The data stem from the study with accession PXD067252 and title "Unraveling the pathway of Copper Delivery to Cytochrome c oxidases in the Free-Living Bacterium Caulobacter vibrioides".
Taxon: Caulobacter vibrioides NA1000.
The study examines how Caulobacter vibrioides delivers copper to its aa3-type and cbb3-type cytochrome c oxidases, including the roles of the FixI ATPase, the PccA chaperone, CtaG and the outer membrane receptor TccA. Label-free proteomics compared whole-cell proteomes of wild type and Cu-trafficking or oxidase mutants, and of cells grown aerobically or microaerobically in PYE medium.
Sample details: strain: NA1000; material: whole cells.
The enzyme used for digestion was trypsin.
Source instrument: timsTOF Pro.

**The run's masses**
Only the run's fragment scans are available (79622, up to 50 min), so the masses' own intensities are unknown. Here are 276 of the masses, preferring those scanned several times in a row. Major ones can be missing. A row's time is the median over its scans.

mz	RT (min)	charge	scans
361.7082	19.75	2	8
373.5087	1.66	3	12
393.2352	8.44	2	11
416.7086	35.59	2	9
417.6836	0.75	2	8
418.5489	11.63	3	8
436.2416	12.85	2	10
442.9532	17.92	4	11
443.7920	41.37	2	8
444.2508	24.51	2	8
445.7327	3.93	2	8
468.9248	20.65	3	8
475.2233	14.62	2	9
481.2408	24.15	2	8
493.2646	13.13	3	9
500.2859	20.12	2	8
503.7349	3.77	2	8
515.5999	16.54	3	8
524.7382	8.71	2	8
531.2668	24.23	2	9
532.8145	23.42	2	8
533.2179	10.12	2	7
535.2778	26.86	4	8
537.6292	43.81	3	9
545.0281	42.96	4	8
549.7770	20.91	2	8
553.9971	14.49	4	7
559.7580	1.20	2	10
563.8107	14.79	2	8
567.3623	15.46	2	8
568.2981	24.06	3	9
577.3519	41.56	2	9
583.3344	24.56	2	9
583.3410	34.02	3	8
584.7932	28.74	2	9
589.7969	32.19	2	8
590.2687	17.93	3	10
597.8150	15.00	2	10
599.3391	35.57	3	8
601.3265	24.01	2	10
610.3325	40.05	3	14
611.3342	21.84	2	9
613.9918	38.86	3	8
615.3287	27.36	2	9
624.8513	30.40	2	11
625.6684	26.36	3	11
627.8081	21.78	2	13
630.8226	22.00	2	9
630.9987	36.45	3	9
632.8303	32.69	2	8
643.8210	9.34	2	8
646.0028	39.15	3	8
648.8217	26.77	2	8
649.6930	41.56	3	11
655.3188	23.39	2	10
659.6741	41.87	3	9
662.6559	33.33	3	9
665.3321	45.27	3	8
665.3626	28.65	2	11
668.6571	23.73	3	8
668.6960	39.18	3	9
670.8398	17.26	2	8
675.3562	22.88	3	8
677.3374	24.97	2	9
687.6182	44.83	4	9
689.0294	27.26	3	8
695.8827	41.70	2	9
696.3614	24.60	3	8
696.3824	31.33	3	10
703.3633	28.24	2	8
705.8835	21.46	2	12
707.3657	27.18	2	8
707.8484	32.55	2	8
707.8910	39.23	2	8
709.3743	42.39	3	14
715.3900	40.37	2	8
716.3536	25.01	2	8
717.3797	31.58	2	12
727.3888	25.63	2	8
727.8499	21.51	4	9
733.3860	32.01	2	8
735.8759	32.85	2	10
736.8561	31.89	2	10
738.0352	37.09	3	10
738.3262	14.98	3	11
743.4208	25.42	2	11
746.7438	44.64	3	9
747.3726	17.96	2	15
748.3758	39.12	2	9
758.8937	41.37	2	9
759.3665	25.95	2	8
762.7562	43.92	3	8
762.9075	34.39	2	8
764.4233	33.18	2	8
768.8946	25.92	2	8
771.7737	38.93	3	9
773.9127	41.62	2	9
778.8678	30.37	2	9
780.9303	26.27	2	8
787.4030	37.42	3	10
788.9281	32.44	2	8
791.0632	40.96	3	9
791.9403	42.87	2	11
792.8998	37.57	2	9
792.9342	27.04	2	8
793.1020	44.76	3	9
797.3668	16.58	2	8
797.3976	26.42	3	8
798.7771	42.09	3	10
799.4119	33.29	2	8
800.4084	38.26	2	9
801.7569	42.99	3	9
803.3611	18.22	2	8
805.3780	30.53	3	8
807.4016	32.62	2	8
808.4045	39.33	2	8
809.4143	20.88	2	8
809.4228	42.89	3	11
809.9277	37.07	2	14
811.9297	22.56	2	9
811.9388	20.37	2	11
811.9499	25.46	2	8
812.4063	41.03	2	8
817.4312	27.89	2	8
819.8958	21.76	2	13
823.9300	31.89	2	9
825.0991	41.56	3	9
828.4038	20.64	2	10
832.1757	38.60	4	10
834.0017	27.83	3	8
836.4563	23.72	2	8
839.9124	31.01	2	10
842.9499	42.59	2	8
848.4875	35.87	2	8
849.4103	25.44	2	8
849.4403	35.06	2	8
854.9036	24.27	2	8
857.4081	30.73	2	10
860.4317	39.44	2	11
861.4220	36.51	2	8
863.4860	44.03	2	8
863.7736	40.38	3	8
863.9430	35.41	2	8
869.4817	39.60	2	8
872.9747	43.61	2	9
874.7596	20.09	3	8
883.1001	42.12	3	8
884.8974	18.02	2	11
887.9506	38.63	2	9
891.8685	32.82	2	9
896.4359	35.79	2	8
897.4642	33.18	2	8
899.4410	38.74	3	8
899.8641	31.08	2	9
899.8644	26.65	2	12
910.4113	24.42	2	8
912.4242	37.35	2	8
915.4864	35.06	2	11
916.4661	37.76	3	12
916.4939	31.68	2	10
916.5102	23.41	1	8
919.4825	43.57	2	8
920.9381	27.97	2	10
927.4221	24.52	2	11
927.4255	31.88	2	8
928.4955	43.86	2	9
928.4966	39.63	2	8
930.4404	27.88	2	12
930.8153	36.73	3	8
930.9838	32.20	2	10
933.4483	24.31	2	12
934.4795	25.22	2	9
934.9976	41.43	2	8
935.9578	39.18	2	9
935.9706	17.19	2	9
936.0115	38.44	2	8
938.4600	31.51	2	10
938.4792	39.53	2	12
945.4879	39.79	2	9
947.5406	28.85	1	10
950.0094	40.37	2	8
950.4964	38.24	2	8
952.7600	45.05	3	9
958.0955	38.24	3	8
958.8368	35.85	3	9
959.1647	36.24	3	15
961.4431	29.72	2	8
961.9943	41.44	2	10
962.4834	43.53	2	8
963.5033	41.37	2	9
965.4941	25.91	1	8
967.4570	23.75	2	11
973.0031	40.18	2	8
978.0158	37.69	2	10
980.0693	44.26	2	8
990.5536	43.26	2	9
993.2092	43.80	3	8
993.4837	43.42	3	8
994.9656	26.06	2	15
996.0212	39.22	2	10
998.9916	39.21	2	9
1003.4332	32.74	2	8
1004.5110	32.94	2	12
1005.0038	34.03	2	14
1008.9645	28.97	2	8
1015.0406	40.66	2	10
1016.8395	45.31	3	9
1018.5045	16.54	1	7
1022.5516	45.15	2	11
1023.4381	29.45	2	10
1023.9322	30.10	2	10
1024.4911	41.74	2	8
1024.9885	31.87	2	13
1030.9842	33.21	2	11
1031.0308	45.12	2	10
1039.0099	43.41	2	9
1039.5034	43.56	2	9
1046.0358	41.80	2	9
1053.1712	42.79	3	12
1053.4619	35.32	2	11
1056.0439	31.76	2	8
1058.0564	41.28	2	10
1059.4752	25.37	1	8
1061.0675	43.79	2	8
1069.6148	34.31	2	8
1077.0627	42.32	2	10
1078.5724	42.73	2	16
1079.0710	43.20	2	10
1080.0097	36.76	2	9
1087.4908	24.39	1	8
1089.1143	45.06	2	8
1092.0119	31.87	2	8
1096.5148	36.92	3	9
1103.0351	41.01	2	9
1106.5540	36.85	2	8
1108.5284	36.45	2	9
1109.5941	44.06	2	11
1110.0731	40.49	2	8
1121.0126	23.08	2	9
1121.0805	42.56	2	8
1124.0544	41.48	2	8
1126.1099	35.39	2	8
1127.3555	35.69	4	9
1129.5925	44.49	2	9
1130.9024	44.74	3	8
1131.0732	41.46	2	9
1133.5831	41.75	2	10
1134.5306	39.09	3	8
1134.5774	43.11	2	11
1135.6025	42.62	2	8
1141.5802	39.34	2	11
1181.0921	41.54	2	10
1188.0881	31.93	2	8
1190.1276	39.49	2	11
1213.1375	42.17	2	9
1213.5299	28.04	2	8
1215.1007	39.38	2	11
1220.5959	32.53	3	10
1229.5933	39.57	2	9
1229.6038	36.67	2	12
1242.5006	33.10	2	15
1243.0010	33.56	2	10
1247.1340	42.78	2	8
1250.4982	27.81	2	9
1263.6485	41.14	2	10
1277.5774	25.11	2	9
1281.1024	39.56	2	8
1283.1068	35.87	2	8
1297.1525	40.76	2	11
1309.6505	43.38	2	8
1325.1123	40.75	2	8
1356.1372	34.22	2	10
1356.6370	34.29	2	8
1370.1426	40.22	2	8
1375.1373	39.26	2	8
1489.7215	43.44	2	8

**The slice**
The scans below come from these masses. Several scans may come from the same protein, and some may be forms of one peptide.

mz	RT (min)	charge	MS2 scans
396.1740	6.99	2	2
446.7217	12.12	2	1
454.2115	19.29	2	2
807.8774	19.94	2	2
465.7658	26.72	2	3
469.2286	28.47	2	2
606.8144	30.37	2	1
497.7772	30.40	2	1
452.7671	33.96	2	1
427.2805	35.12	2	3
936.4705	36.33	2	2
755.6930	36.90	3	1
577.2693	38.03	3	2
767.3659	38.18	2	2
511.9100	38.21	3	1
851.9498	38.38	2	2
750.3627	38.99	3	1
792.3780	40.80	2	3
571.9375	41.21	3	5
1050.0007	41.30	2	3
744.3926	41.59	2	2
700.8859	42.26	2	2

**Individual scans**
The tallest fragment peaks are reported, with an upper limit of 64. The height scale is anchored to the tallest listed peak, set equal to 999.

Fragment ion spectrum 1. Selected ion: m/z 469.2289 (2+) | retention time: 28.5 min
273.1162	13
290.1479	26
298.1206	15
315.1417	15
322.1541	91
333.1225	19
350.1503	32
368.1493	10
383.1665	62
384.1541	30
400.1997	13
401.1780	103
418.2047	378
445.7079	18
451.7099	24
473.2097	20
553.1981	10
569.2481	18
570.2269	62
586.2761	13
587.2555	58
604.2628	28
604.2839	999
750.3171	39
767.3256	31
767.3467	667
Peptide call: GLYWQDR
Certainty: near certain
Source protein: 4-hydroxy-tetrahydrodipicolinate synthase (dapA, Q9A900)
Fragment annotation:
273.12	y2-NH3
290.15	y2
322.15	internal YW-CO
350.15	internal YW
400.20	y3-H2O
401.18	y3-NH3
418.20	y3
586.28	y4-H2O
587.26	y4-NH3
604.28	y4
750.32	y5-NH3
767.35	y5

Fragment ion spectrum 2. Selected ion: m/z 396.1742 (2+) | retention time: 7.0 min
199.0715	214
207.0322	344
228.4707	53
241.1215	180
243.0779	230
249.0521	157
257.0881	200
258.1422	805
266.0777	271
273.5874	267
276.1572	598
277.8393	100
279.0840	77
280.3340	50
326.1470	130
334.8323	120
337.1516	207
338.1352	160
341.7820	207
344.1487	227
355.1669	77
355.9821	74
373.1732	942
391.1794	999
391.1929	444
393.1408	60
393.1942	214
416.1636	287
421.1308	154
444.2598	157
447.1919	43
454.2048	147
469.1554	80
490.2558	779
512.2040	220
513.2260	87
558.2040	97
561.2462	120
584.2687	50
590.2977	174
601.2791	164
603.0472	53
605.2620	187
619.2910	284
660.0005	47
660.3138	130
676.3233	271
Peptide call: DGEVDEK
Certainty: near certain
Source protein: 4-hydroxy-tetrahydrodipicolinate synthase (dapA, Q9A900)
Fragment annotation:
258.14	y2-H2O
276.16	y2
344.15	internal EVD
373.17	y3-H2O
391.18	y3
490.26	y4
601.28	y5-H2O
619.29	y5
676.32	y6

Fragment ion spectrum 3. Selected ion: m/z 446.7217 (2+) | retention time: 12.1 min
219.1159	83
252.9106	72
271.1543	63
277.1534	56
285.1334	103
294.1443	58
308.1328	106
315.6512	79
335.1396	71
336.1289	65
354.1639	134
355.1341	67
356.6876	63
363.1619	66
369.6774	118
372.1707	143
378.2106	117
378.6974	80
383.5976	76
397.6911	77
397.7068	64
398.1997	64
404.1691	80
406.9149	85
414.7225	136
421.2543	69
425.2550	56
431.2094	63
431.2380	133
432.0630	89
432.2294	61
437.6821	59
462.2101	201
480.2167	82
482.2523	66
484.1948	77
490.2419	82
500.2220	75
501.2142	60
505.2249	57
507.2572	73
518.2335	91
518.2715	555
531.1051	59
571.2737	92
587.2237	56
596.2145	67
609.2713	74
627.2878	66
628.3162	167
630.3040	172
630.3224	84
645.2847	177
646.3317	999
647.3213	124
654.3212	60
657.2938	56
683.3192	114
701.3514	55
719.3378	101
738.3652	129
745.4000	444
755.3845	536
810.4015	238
Peptide call: M[+15.9949]VQSHFK
Certainty: near certain
Source protein: 4-hydroxy-tetrahydrodipicolinate synthase (dapA, Q9A900)
Fragment annotation:
219.12	a2
277.15	y2-NH3
414.72	prec-CH4SO 2+
431.24	y3
500.22	internal QSHF
518.27	y4
628.32	y5-H2O
646.33	y5
745.40	y6

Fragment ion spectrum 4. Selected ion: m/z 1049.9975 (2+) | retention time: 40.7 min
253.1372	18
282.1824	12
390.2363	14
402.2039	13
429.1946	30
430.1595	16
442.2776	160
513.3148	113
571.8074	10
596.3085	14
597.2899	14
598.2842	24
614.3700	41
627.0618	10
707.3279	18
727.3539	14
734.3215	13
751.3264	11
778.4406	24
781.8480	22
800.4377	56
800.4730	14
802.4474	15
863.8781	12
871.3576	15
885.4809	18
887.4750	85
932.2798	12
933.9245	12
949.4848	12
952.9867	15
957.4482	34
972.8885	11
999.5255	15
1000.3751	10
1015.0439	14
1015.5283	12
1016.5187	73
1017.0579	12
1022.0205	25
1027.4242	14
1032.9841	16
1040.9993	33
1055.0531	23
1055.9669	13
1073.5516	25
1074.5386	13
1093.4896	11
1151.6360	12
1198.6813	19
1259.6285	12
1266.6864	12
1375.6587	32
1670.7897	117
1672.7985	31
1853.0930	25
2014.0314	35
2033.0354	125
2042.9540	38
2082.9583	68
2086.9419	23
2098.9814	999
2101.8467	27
Peptide call: LADEPAQDDAWSWTAPGLR
Certainty: near certain
Source protein: histidine kinase (CCNA_00248, A0A0H3C350)
Fragment annotation:
429.19	b4
430.16	internal AQDD
442.28	y4
513.31	y5
597.29	b6
614.37	y6
707.33	b7-H2O
800.44	y7
887.48	y8
1041.00	prec-H2O 2+
1073.55	y9
1259.63	y11
1670.79	y15
2098.98	prec

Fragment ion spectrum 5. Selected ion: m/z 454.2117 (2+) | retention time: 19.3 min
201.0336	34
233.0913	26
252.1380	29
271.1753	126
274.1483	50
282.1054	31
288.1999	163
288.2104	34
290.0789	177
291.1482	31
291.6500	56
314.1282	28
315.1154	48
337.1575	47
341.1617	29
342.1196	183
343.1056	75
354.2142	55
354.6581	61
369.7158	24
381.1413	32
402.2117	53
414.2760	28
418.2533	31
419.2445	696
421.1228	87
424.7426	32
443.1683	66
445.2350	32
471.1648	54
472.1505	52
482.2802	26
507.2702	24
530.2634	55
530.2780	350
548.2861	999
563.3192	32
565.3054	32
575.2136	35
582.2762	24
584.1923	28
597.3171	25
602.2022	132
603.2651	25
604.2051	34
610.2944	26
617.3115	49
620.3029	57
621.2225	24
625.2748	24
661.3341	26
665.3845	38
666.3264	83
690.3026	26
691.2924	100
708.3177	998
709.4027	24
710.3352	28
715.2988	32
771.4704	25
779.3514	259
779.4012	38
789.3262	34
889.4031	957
Peptide call: QAC[+57.0215]EMLR
Certainty: near certain
Source protein: NADH-quinone oxidoreductase subunit D (nuoD, Q9A6X4)
Fragment annotation:
271.18	y2-NH3
288.20	y2
290.08	internal C[+57.0215]E
342.12	b3-H2O
343.11	b3-NH3
354.66	y5 2+
402.21	y3-NH3
419.24	y3
421.12	internal C[+57.0215]EM
471.16	b4-H2O
472.15	b4-NH3
530.28	y4-H2O
548.29	y4
602.20	b5-H2O
690.30	y5-H2O
691.29	y5-NH3
708.32	y5
715.30	b6-H2O
779.35	y6

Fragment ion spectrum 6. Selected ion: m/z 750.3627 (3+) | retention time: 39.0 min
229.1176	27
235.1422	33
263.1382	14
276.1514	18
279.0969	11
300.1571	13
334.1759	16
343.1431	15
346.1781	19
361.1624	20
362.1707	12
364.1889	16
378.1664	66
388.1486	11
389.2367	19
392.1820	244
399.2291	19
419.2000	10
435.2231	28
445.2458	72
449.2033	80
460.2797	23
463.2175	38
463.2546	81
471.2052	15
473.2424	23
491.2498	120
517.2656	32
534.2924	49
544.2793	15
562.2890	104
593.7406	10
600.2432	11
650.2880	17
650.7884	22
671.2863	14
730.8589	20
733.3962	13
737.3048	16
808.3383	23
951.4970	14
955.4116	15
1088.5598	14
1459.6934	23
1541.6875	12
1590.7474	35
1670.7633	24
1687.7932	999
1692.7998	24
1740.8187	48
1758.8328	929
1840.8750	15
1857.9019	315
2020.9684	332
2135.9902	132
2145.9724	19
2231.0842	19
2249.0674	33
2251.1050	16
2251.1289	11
Peptide call: LDYVAPMNQEHAFC[+57.0215]LAIEK
Certainty: near certain
Source protein: NADH-quinone oxidoreductase subunit D (nuoD, Q9A6X4)
Fragment annotation:
229.12	b2
235.14	internal YV-CO
263.14	internal YV
276.15	y2
279.10	internal DY
334.18	internal YVA
343.14	internal PMN
364.19	a3
378.17	internal DYV
389.24	y3
392.18	b3
449.20	internal DYVA
460.28	y4
463.25	a4
471.21	internal PMNQ
473.24	b4-H2O
491.25	b4
534.29	a5
544.28	b5-H2O
562.29	b5
600.24	internal PMNQE
733.40	y6
737.30	internal PMNQEH
951.50	y8
1088.56	y9
1459.69	y12
1590.75	y13
1670.76	y14-NH3
1687.79	y14
1740.82	y15-H2O
1758.83	y15
1840.88	y16-NH3
1857.90	y16
2020.97	y17
2135.99	y18
2249.07	prec

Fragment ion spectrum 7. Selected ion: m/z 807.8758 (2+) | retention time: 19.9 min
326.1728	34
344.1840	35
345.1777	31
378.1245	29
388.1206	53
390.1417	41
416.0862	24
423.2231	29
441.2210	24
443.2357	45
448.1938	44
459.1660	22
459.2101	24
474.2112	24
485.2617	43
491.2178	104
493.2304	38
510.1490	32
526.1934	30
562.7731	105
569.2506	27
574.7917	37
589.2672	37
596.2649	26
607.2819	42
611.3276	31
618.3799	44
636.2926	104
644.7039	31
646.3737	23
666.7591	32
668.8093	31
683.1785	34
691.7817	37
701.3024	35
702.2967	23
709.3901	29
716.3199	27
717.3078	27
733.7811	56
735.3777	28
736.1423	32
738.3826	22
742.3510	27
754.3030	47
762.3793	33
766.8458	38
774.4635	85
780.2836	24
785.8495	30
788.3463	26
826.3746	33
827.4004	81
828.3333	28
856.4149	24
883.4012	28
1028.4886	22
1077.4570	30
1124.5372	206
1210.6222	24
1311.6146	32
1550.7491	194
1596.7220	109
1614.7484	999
Peptide call: LTEM[+15.9949]PEATDAVHER
Certainty: near certain
Source protein: histidine kinase (CCNA_00248, A0A0H3C350)
Fragment annotation:
326.17	b3-H2O
344.18	b3
441.22	y3
491.22	b4
562.77	y10 2+
611.33	y5
636.29	y11 2+
717.31	b6
788.35	b7
827.40	y7
1124.54	y10
1311.61	b12
1614.75	prec

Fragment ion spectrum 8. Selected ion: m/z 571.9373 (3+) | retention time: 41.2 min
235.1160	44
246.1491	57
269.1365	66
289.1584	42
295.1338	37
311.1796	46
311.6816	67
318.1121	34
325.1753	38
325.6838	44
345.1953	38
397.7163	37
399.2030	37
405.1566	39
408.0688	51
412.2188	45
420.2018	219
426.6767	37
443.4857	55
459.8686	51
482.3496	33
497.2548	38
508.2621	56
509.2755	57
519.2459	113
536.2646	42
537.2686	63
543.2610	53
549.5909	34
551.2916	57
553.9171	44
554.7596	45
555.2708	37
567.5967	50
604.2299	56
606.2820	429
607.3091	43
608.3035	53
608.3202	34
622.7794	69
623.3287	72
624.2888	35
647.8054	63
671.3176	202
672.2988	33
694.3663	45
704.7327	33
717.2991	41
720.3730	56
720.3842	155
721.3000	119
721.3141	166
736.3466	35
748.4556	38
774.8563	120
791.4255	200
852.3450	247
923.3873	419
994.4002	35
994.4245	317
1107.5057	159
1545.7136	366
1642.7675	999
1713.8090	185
Peptide call: APGFPHLAAMDWMNR
Certainty: near certain
Source protein: NADH-quinone oxidoreductase subunit D (nuoD, Q9A6X4)
Fragment annotation:
289.16	y2
295.13	y4-NH3 2+
318.11	internal AMD
399.20	internal PGFP
420.20	y3
426.68	y6 2+
497.25	b10 2+
536.26	internal PGFPH
554.76	b11 2+
606.28	y4
607.31	b6
622.78	y10 2+
647.81	b12 2+
671.32	y11 2+
720.38	b7
721.31	y5
736.35	y12-NH3 2+
791.43	b8
852.35	y6
923.39	y7
994.42	y8
1107.51	y9
1545.71	y13
1642.77	y14
1713.81	prec

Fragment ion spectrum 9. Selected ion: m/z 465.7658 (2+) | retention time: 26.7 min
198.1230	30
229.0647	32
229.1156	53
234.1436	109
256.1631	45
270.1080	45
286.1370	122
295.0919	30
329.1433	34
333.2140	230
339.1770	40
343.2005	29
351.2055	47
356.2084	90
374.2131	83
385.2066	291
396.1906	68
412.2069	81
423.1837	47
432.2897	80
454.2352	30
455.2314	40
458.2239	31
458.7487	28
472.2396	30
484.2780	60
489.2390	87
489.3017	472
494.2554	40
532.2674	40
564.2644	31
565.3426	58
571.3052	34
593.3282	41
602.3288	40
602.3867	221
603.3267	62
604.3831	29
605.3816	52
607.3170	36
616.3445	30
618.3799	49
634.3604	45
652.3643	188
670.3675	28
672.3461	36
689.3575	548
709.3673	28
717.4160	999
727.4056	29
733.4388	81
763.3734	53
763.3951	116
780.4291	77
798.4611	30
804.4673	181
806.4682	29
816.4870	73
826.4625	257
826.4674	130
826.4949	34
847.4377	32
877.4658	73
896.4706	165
Peptide call: NVDIGVVSK
Certainty: near certain
Source protein: NADH-quinone oxidoreductase subunit D (nuoD, Q9A6X4)
Fragment annotation:
234.14	y2
329.14	b3
333.21	y3
343.20	internal GVVS
385.21	internal VDIG
432.29	y4
489.30	y5
602.39	y6
717.42	y7
798.46	y8-H2O
816.49	y8

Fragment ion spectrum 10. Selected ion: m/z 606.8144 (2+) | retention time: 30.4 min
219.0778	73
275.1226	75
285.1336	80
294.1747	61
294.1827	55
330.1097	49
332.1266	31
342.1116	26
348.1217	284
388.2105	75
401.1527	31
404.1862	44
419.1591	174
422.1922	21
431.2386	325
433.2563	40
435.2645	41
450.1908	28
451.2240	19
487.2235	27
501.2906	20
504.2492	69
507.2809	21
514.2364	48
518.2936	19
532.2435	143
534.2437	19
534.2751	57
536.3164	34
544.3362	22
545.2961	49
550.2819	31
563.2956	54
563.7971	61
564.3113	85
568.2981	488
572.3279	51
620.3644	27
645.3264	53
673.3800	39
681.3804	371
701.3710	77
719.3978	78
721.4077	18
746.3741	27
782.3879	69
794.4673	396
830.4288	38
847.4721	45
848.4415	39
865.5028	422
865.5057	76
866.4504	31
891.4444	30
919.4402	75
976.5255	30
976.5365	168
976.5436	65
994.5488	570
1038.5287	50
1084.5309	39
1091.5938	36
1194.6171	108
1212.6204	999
Peptide call: SMEALIHHFK
Certainty: near certain
Source protein: NADH-quinone oxidoreductase subunit D (nuoD, Q9A6X4)
Fragment annotation:
219.08	b2
275.12	internal HH
285.13	internal HF
294.18	y2
330.11	b3-H2O
332.13	internal MEA
348.12	b3
388.21	internal IHH
401.15	b4-H2O
419.16	b4
422.19	internal HHF
431.24	y3
433.26	y7 2+
451.22	b8-H2O 2+
501.29	internal LIHH
504.25	a5
514.24	b5-H2O
532.24	b5
563.30	y9 2+
563.80	y9 2+ isotope
568.30	y4
645.33	b6
681.38	y5
782.39	b7
794.47	y6
865.51	y7
891.44	a8
919.44	b8
976.54	y8-H2O
994.55	y8
1212.62	prec

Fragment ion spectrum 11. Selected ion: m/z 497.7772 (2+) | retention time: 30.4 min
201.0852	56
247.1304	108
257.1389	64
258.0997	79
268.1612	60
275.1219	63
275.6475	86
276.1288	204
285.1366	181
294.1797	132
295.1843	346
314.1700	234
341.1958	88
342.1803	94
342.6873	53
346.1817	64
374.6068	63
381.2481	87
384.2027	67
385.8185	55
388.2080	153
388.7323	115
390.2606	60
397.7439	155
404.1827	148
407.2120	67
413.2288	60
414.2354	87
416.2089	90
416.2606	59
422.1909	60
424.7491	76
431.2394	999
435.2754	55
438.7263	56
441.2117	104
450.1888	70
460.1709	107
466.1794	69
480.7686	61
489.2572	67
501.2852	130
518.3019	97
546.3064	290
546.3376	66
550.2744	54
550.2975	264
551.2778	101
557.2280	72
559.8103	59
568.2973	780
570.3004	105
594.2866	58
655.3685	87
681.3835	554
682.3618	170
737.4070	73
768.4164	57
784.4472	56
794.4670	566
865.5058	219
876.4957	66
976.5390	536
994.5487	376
Relative to scan 10, the neutral mass is about 218.07 Da lighter. The peaks in common include scan 10's y2, y3, y4, y5, y6 and y7. Shifted by that mass: that scan's b4 to 201.09 (b2 here), b5 to 314.17 (b3 here).
Peptide call: EALIHHFK
Certainty: near certain
Source protein: NADH-quinone oxidoreductase subunit D (nuoD, Q9A6X4)
Fragment annotation:
201.09	b2
257.14	internal HF-CO
285.14	internal HF
294.18	y2
314.17	b3
341.20	y5 2+
342.18	b6-H2O 2+
388.21	internal IHH
397.74	y6 2+
413.23	y3-H2O
422.19	internal HHF
424.75	y7-NH3 2+
431.24	y3
489.26	prec-NH3 2+
546.31	b5-H2O
551.28	y4-NH3
568.30	y4
681.38	y5
794.47	y6
865.51	y7
994.55	prec

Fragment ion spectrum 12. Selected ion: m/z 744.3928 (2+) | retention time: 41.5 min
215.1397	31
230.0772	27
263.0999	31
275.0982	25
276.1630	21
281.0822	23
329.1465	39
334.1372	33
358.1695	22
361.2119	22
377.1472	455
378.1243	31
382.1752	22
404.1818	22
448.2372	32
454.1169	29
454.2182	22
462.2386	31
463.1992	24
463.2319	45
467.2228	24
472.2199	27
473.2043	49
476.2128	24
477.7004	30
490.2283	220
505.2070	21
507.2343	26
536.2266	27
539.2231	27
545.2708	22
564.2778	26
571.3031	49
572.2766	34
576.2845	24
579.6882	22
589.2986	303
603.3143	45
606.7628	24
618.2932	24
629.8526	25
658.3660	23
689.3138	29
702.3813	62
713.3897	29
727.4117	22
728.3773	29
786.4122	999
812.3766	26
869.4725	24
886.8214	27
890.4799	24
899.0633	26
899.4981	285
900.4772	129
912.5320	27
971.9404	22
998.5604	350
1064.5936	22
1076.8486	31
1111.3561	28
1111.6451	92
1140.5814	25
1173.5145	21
Peptide call: NDFIVIPIEGGGTR
Certainty: near certain
Source protein: L,D-transpeptidase LdtD (ldtD, A0A0H3C6Z6)
Fragment annotation:
230.08	b2
276.16	y2
377.15	b3
472.22	b4-H2O
473.20	b4-NH3
490.23	b4
572.28	b5-NH3
576.28	y6
589.30	b5
629.85	y12 2+
702.38	b6
786.41	y8
899.50	y9
912.53	b8
998.56	y10
1111.65	y11

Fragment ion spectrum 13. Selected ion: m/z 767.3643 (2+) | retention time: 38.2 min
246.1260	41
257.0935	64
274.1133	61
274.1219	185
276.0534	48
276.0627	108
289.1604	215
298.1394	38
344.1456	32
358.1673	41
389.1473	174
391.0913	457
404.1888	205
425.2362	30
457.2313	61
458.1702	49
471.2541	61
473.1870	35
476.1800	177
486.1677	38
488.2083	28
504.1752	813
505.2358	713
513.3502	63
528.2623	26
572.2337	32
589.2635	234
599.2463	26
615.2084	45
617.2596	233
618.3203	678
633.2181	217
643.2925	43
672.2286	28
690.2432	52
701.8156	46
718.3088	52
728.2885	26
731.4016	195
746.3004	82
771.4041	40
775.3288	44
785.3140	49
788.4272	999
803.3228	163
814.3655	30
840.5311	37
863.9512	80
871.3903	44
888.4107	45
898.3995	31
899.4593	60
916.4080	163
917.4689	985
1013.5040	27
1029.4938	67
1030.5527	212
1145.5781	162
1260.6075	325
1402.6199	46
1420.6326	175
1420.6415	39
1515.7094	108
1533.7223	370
Peptide call: IC[+57.0215]DDIEGLITDNR
Certainty: near certain
Source protein: NADH-quinone oxidoreductase subunit D (nuoD, Q9A6X4)
Fragment annotation:
246.13	a2
274.12	b2
276.06	internal C[+57.0215]D
289.16	y2
344.15	internal DDI
389.15	b3
391.09	internal C[+57.0215]DD
404.19	y3
473.19	internal DDIE
476.18	a4
486.17	b4-H2O
488.21	y4-NH3
504.18	b4
505.24	y4
589.26	a5
599.25	b5-H2O
617.26	b5
618.32	y5
701.82	y12-H2O 2+
718.31	a6
728.29	b6-H2O
731.40	y6
746.30	b6
771.40	y7-NH3
775.33	a7
785.31	b7-H2O
788.43	y7
803.32	b7
888.41	a8
898.40	b8-H2O
899.46	y8-H2O
916.41	b8
917.47	y8
1029.49	b9
1030.55	y9
1145.58	y10
1260.61	y11
1402.62	y12-H2O
1420.64	y12
1533.72	prec

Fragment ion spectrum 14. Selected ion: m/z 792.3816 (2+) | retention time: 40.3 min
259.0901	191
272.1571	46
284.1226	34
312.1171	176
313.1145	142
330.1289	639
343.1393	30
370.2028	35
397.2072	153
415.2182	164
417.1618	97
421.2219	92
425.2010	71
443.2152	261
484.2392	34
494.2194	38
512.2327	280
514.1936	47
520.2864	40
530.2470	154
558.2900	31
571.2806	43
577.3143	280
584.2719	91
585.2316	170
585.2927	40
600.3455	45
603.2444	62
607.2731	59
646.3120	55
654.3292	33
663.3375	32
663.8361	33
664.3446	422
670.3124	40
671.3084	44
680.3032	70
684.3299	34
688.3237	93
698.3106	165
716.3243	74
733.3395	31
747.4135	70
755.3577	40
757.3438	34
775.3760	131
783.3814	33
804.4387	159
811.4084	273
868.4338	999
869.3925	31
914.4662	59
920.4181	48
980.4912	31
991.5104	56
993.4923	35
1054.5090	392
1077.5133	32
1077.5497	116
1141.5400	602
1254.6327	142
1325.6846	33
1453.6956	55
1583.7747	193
Peptide call: EEAISWGFSGVM[+15.9949]VR
Certainty: near certain
Source protein: NADH-quinone oxidoreductase subunit D (nuoD, Q9A6X4)
Fragment annotation:
259.09	b2
312.12	b3-H2O
330.13	b3
397.21	y7-H2O 2+
415.22	a4
421.22	y3
425.20	b4-H2O
443.22	b4
512.23	b5-H2O
520.29	y4
530.25	b5
571.28	y10 2+
577.31	y5
600.35	y6-CH4SO
654.33	y12-H2O 2+
663.34	y12 2+
663.84	y12 2+ isotope
664.34	y6
698.31	b6-H2O
716.32	b6
747.41	y7-CH4SO
783.38	prec-H2O 2+
804.44	y8-CH4SO
811.41	y7
868.43	y8
920.42	b8
1054.51	y9
1077.55	y10-CH4SO
1141.54	y10
1254.63	y11
1325.68	y12

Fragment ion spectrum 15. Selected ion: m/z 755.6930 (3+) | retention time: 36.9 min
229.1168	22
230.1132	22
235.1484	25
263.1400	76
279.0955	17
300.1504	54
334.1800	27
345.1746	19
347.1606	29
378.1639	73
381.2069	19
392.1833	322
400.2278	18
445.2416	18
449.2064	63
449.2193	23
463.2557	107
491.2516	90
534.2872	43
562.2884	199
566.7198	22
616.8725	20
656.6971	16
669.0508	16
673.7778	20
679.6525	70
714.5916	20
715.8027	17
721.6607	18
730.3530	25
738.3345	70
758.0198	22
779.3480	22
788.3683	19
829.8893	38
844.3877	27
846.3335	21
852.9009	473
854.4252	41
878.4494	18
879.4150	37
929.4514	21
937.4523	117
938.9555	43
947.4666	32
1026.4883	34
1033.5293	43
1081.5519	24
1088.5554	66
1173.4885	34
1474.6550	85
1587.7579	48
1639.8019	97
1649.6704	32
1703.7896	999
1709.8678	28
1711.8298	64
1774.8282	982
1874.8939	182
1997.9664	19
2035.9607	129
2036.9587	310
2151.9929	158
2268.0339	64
Relative to scan 6, the neutral mass is about 15.99 Da heavier. Shared peaks include that scan's b2, b3, b4, b5 and y9. Moved by the same mass: that scan's y14 to 1703.79, y15 to 1774.83, y17 to 2036.96, y18 to 2151.99.
Peptide call: LDYVAPM[+15.9949]NQEHAFC[+57.0215]LAIEK
Certainty: very likely
Source protein: NADH-quinone oxidoreductase subunit D (nuoD, Q9A6X4)
Fragment annotation:
229.12	b2
263.14	internal YV
279.10	internal DY
378.16	internal DYV
392.18	b3
449.21	internal DYVA
463.26	a4
491.25	b4
562.29	b5
730.35	y12 2+
788.37	b7-H2O
937.45	y16 2+
1088.56	y9
1639.80	y14-CH4SO
1703.79	y14
1774.83	y15
2036.96	y17
2151.99	y18

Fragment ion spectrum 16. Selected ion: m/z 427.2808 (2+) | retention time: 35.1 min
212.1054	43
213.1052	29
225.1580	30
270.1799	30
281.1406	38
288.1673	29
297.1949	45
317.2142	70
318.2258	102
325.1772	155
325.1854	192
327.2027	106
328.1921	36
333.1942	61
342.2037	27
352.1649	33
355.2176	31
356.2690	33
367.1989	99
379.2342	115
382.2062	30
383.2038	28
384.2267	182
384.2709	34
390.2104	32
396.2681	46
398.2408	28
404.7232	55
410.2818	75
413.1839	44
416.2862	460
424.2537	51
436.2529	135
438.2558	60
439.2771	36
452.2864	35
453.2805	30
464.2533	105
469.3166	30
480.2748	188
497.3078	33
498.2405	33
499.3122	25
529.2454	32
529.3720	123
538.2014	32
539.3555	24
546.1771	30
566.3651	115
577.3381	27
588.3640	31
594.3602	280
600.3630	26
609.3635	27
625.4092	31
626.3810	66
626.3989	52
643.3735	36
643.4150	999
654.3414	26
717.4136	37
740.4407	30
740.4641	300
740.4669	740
Peptide call: LPNIVGIK
Certainty: near certain
Source protein: 4-hydroxy-tetrahydrodipicolinate synthase (dapA, Q9A900)
Fragment annotation:
270.18	internal IVG
297.19	a3
317.21	y3
325.19	b3
327.20	internal NIV
384.23	internal NIVG
416.29	y4
424.25	internal PNIV
529.37	y5
566.37	a6
577.34	b6-NH3
594.36	b6
626.38	y6-NH3
643.42	y6
740.47	y7

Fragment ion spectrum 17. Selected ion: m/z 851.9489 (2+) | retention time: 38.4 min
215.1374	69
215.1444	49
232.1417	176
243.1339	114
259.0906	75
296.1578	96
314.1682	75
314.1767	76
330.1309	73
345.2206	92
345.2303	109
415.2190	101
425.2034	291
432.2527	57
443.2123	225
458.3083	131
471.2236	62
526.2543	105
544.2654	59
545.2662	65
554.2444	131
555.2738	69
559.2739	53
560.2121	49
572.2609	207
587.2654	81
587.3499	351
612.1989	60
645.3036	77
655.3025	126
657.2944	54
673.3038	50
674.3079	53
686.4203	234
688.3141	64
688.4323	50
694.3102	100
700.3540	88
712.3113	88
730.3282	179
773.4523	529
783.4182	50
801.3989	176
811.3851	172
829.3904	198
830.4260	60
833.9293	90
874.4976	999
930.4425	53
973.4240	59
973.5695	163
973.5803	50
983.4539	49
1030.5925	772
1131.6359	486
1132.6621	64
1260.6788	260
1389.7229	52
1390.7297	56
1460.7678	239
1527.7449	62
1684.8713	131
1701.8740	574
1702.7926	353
Peptide call: ELAEETGVTSVELLGR
Certainty: near certain
Source protein: RNA pyrophosphohydrolase (rppH, B8H5H3)
Fragment annotation:
215.14	a2
232.14	y2
243.13	b2
259.09	internal EE
296.16	b3-H2O
314.17	b3
330.13	internal AEE
345.22	y3
415.22	a4
425.20	b4-H2O
443.21	b4
458.31	y4
544.27	a5
554.24	b5-H2O
572.26	b5
587.35	y5
673.30	b6
686.42	y6
712.31	b7-H2O
730.33	b7
773.45	y7
801.40	a8
811.39	b8-H2O
829.39	b8
874.50	y8
930.44	b9
973.57	y9
1030.59	y10
1131.64	y11
1260.68	y12
1389.72	y13
1390.73	y13 isotope
1460.77	y14

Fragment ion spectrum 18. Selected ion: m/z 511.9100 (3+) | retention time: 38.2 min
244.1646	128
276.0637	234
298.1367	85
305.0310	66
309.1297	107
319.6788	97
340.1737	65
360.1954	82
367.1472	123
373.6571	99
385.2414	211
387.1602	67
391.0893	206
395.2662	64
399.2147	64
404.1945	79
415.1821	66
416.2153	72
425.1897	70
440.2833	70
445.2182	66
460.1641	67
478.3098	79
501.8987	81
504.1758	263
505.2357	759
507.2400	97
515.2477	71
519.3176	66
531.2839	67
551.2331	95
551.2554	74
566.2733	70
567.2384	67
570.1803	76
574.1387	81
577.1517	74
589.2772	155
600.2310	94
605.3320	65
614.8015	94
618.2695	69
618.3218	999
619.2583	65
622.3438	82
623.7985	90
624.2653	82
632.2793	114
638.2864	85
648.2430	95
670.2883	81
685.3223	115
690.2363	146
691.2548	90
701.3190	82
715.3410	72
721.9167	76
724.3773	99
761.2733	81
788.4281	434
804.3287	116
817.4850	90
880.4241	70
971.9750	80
The same neutral mass as scan 13, at another charge and at about the same time. The peaks in common include that scan's b4, y3, y4, y5 and y7.
Peptide call: IC[+57.0215]DDIEGLITDNR
Certainty: very likely
Source protein: NADH-quinone oxidoreductase subunit D (nuoD, Q9A6X4)
Fragment annotation:
387.16	y3-NH3
391.09	internal C[+57.0215]DD
404.19	y3
415.18	internal DIEG
504.18	b4
505.24	y4
618.32	y5
788.43	y7

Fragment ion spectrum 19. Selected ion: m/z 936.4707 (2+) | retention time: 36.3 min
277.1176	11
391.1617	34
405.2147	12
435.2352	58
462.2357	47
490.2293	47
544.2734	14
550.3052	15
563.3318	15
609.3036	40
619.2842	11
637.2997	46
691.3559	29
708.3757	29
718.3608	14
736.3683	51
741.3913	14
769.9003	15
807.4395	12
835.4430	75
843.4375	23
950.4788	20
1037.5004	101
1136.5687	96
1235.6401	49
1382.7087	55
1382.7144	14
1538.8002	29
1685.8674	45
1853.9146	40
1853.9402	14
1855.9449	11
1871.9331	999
Peptide call: GEFGVFVVSDGTNKPYR
Certainty: near certain
Source protein: NADH-quinone oxidoreductase subunit D (nuoD, Q9A6X4)
Fragment annotation:
391.16	b4
435.24	y3
462.24	a5
490.23	b5
563.33	y4
609.30	a6
619.28	b6-H2O
637.30	b6
708.38	a7
718.36	b7-H2O
736.37	b7
741.39	y13 2+
769.90	y14 2+
807.44	a8
835.44	b8
843.44	y15 2+
950.48	y8
1037.50	b10
1136.57	y10
1235.64	y11
1382.71	y12
1538.80	y14
1685.87	y15
1871.93	prec

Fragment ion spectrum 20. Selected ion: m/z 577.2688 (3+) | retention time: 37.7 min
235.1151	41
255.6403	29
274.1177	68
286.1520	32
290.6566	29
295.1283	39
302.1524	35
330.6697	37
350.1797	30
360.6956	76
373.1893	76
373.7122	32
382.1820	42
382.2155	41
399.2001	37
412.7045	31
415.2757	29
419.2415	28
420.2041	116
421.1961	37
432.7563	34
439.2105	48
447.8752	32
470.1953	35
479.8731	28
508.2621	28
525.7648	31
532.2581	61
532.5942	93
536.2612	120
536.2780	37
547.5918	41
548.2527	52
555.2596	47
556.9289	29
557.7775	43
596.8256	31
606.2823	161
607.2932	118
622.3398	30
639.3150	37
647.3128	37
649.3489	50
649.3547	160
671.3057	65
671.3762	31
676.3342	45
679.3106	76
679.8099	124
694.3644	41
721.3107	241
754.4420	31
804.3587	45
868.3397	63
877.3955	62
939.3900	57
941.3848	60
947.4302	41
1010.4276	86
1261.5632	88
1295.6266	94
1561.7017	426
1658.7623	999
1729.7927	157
Compared with scan 8, the neutral mass is about 15.99 Da heavier. Shared peaks include scan 8's y3, y4 and y5. Moved by the same mass, divided by the ion's charge: scan 8's y6 to 868.34, y7 to 939.39, y8 to 1010.43, y11 2+ to 679.31, y13 to 1561.70.
Peptide call: APGFPHLAAM[+15.9949]DWMNR
Certainty: near certain
Source protein: NADH-quinone oxidoreductase subunit D (nuoD, Q9A6X4)
Fragment annotation:
295.13	y4-NH3 2+
302.15	internal PGF
360.70	b7 2+
373.19	b4
419.24	internal PHLA
420.20	y3
439.21	internal GFPH
470.20	y7 2+
536.26	internal PGFPH
606.28	y4
607.29	b6
647.31	y11-CH4SO 2+
649.35	internal PGFPHL
679.31	y11 2+
679.81	y11 2+ isotope
721.31	y5
868.34	y6
939.39	y7
1010.43	y8
1561.70	y13
1658.76	y14
1729.79	prec

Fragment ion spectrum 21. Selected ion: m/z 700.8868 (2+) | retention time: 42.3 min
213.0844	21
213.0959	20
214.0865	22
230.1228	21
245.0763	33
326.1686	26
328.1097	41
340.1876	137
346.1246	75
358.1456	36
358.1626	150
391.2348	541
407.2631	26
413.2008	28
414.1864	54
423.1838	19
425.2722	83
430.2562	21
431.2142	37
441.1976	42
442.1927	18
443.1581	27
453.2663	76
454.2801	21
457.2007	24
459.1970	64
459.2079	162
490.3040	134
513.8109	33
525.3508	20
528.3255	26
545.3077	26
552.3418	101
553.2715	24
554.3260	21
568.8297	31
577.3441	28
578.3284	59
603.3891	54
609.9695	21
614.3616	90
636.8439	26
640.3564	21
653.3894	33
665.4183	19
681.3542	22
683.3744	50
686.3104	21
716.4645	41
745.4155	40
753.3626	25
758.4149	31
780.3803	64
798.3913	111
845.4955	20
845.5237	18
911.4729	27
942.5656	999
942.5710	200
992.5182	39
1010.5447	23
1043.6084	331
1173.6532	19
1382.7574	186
Peptide call: LDETPELIVPFK
Certainty: near certain
Source protein: RNA pyrophosphohydrolase (rppH, B8H5H3)
Fragment annotation:
245.08	internal DE
340.19	internal PEL
346.12	internal DET
358.16	b3
391.23	y3
431.21	a4
441.20	b4-H2O
459.21	b4
490.30	y4
552.34	internal PELIV
603.39	y5
716.46	y6
780.38	b7-H2O
798.39	b7
845.52	y7
911.47	b8
942.57	y8
1010.54	b9
1043.61	y9

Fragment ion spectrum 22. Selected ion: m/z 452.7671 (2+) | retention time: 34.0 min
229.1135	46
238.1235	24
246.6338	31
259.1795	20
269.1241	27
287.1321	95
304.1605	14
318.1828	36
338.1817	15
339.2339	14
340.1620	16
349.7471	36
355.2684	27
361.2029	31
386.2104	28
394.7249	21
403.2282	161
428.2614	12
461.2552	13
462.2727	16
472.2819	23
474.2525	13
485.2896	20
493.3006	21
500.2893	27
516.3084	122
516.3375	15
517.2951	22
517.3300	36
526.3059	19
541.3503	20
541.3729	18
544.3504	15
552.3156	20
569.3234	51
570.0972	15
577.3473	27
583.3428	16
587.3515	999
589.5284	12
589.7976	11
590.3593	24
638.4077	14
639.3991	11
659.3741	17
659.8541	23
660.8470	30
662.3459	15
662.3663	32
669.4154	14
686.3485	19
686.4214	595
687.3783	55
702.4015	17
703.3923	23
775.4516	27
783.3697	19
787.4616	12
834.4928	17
Peptide call: AFVALVER
Certainty: near certain
Source protein: 4-hydroxy-tetrahydrodipicolinate synthase (dapA, Q9A900)
Fragment annotation:
287.13	y2-NH3
304.16	y2
318.18	b3
386.21	y3-NH3
403.23	y3
516.31	y4
587.35	y5
686.42	y6

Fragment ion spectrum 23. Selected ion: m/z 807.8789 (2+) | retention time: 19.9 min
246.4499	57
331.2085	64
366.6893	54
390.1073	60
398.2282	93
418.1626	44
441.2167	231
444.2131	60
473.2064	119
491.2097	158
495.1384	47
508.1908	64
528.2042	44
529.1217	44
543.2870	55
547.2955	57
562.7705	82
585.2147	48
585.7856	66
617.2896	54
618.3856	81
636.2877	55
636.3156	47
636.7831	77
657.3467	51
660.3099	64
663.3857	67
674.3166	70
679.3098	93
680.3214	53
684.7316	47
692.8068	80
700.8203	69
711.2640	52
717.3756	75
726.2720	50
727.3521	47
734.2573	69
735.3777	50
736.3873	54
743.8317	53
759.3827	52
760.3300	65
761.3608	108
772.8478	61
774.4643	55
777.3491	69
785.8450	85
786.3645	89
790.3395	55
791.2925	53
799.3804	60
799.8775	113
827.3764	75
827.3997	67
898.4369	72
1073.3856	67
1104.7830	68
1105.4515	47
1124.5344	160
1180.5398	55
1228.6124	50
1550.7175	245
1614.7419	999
Same precursor as scan 7 and at about the same time. Recurring here: scan 7's y3, y7, y10, y10 2+ and y11 2+.
Peptide call: LTEM[+15.9949]PEATDAVHER
Certainty: very likely
Source protein: histidine kinase (CCNA_00248, A0A0H3C350)
Fragment annotation:
441.22	y3
473.21	b4-H2O
562.77	y10 2+
636.29	y11 2+
827.40	y7
898.44	y8
1124.53	y10
1614.74	prec

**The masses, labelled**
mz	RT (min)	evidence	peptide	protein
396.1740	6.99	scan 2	DGEVDEK	dapA
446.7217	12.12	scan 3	M[+15.9949]VQSHFK	dapA
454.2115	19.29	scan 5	QAC[+57.0215]EMLR	nuoD
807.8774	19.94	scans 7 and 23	LTEM[+15.9949]PEATDAVHER	histidine kinase (A0A0H3C350)
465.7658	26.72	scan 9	NVDIGVVSK	nuoD
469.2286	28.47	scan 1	GLYWQDR	dapA
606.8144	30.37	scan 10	SMEALIHHFK	nuoD
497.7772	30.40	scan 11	EALIHHFK	nuoD
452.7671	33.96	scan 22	AFVALVER	dapA
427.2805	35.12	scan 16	LPNIVGIK	dapA
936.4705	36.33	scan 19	GEFGVFVVSDGTNKPYR	nuoD
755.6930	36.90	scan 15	LDYVAPM[+15.9949]NQEHAFC[+57.0215]LAIEK	nuoD
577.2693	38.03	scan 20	APGFPHLAAM[+15.9949]DWMNR	nuoD
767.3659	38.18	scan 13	IC[+57.0215]DDIEGLITDNR	nuoD
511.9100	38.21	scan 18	IC[+57.0215]DDIEGLITDNR	nuoD
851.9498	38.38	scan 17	ELAEETGVTSVELLGR	rppH
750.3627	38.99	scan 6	LDYVAPMNQEHAFC[+57.0215]LAIEK	nuoD
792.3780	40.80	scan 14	EEAISWGFSGVM[+15.9949]VR	nuoD
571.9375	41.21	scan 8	APGFPHLAAMDWMNR	nuoD
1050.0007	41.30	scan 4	LADEPAQDDAWSWTAPGLR	histidine kinase (A0A0H3C350)
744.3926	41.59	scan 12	NDFIVIPIEGGGTR	ldtD
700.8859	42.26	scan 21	LDETPELIVPFK	rppH

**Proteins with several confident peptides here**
- Scans 1, 2, 3, 16 and 22: 5 peptides of 4-hydroxy-tetrahydrodipicolinate synthase (dapA, Q9A900). These scans cover residues 1-7, 19-33, 157-164 and 232-238 of its 294 residues.
- Scans 4, 7 and 23: 2 peptides of histidine kinase (CCNA_00248, A0A0H3C350). These scans cover residues 21-39 and 294-307 of its 466 residues.
- Scans 5, 6, 8, 9, 10, 11, 13, 14, 15, 18, 19 and 20: 9 peptides of NADH-quinone oxidoreductase subunit D (nuoD, Q9A6X4). These scans cover residues 72-90, 187-199, 205-227, 279-285, 309-318, 340-356 and 361-375 of its 398 residues.
- Scans 17 and 21: 2 peptides of RNA pyrophosphohydrolase (rppH, B8H5H3). These scans cover residues 58-73 and 133-144 of its 172 residues.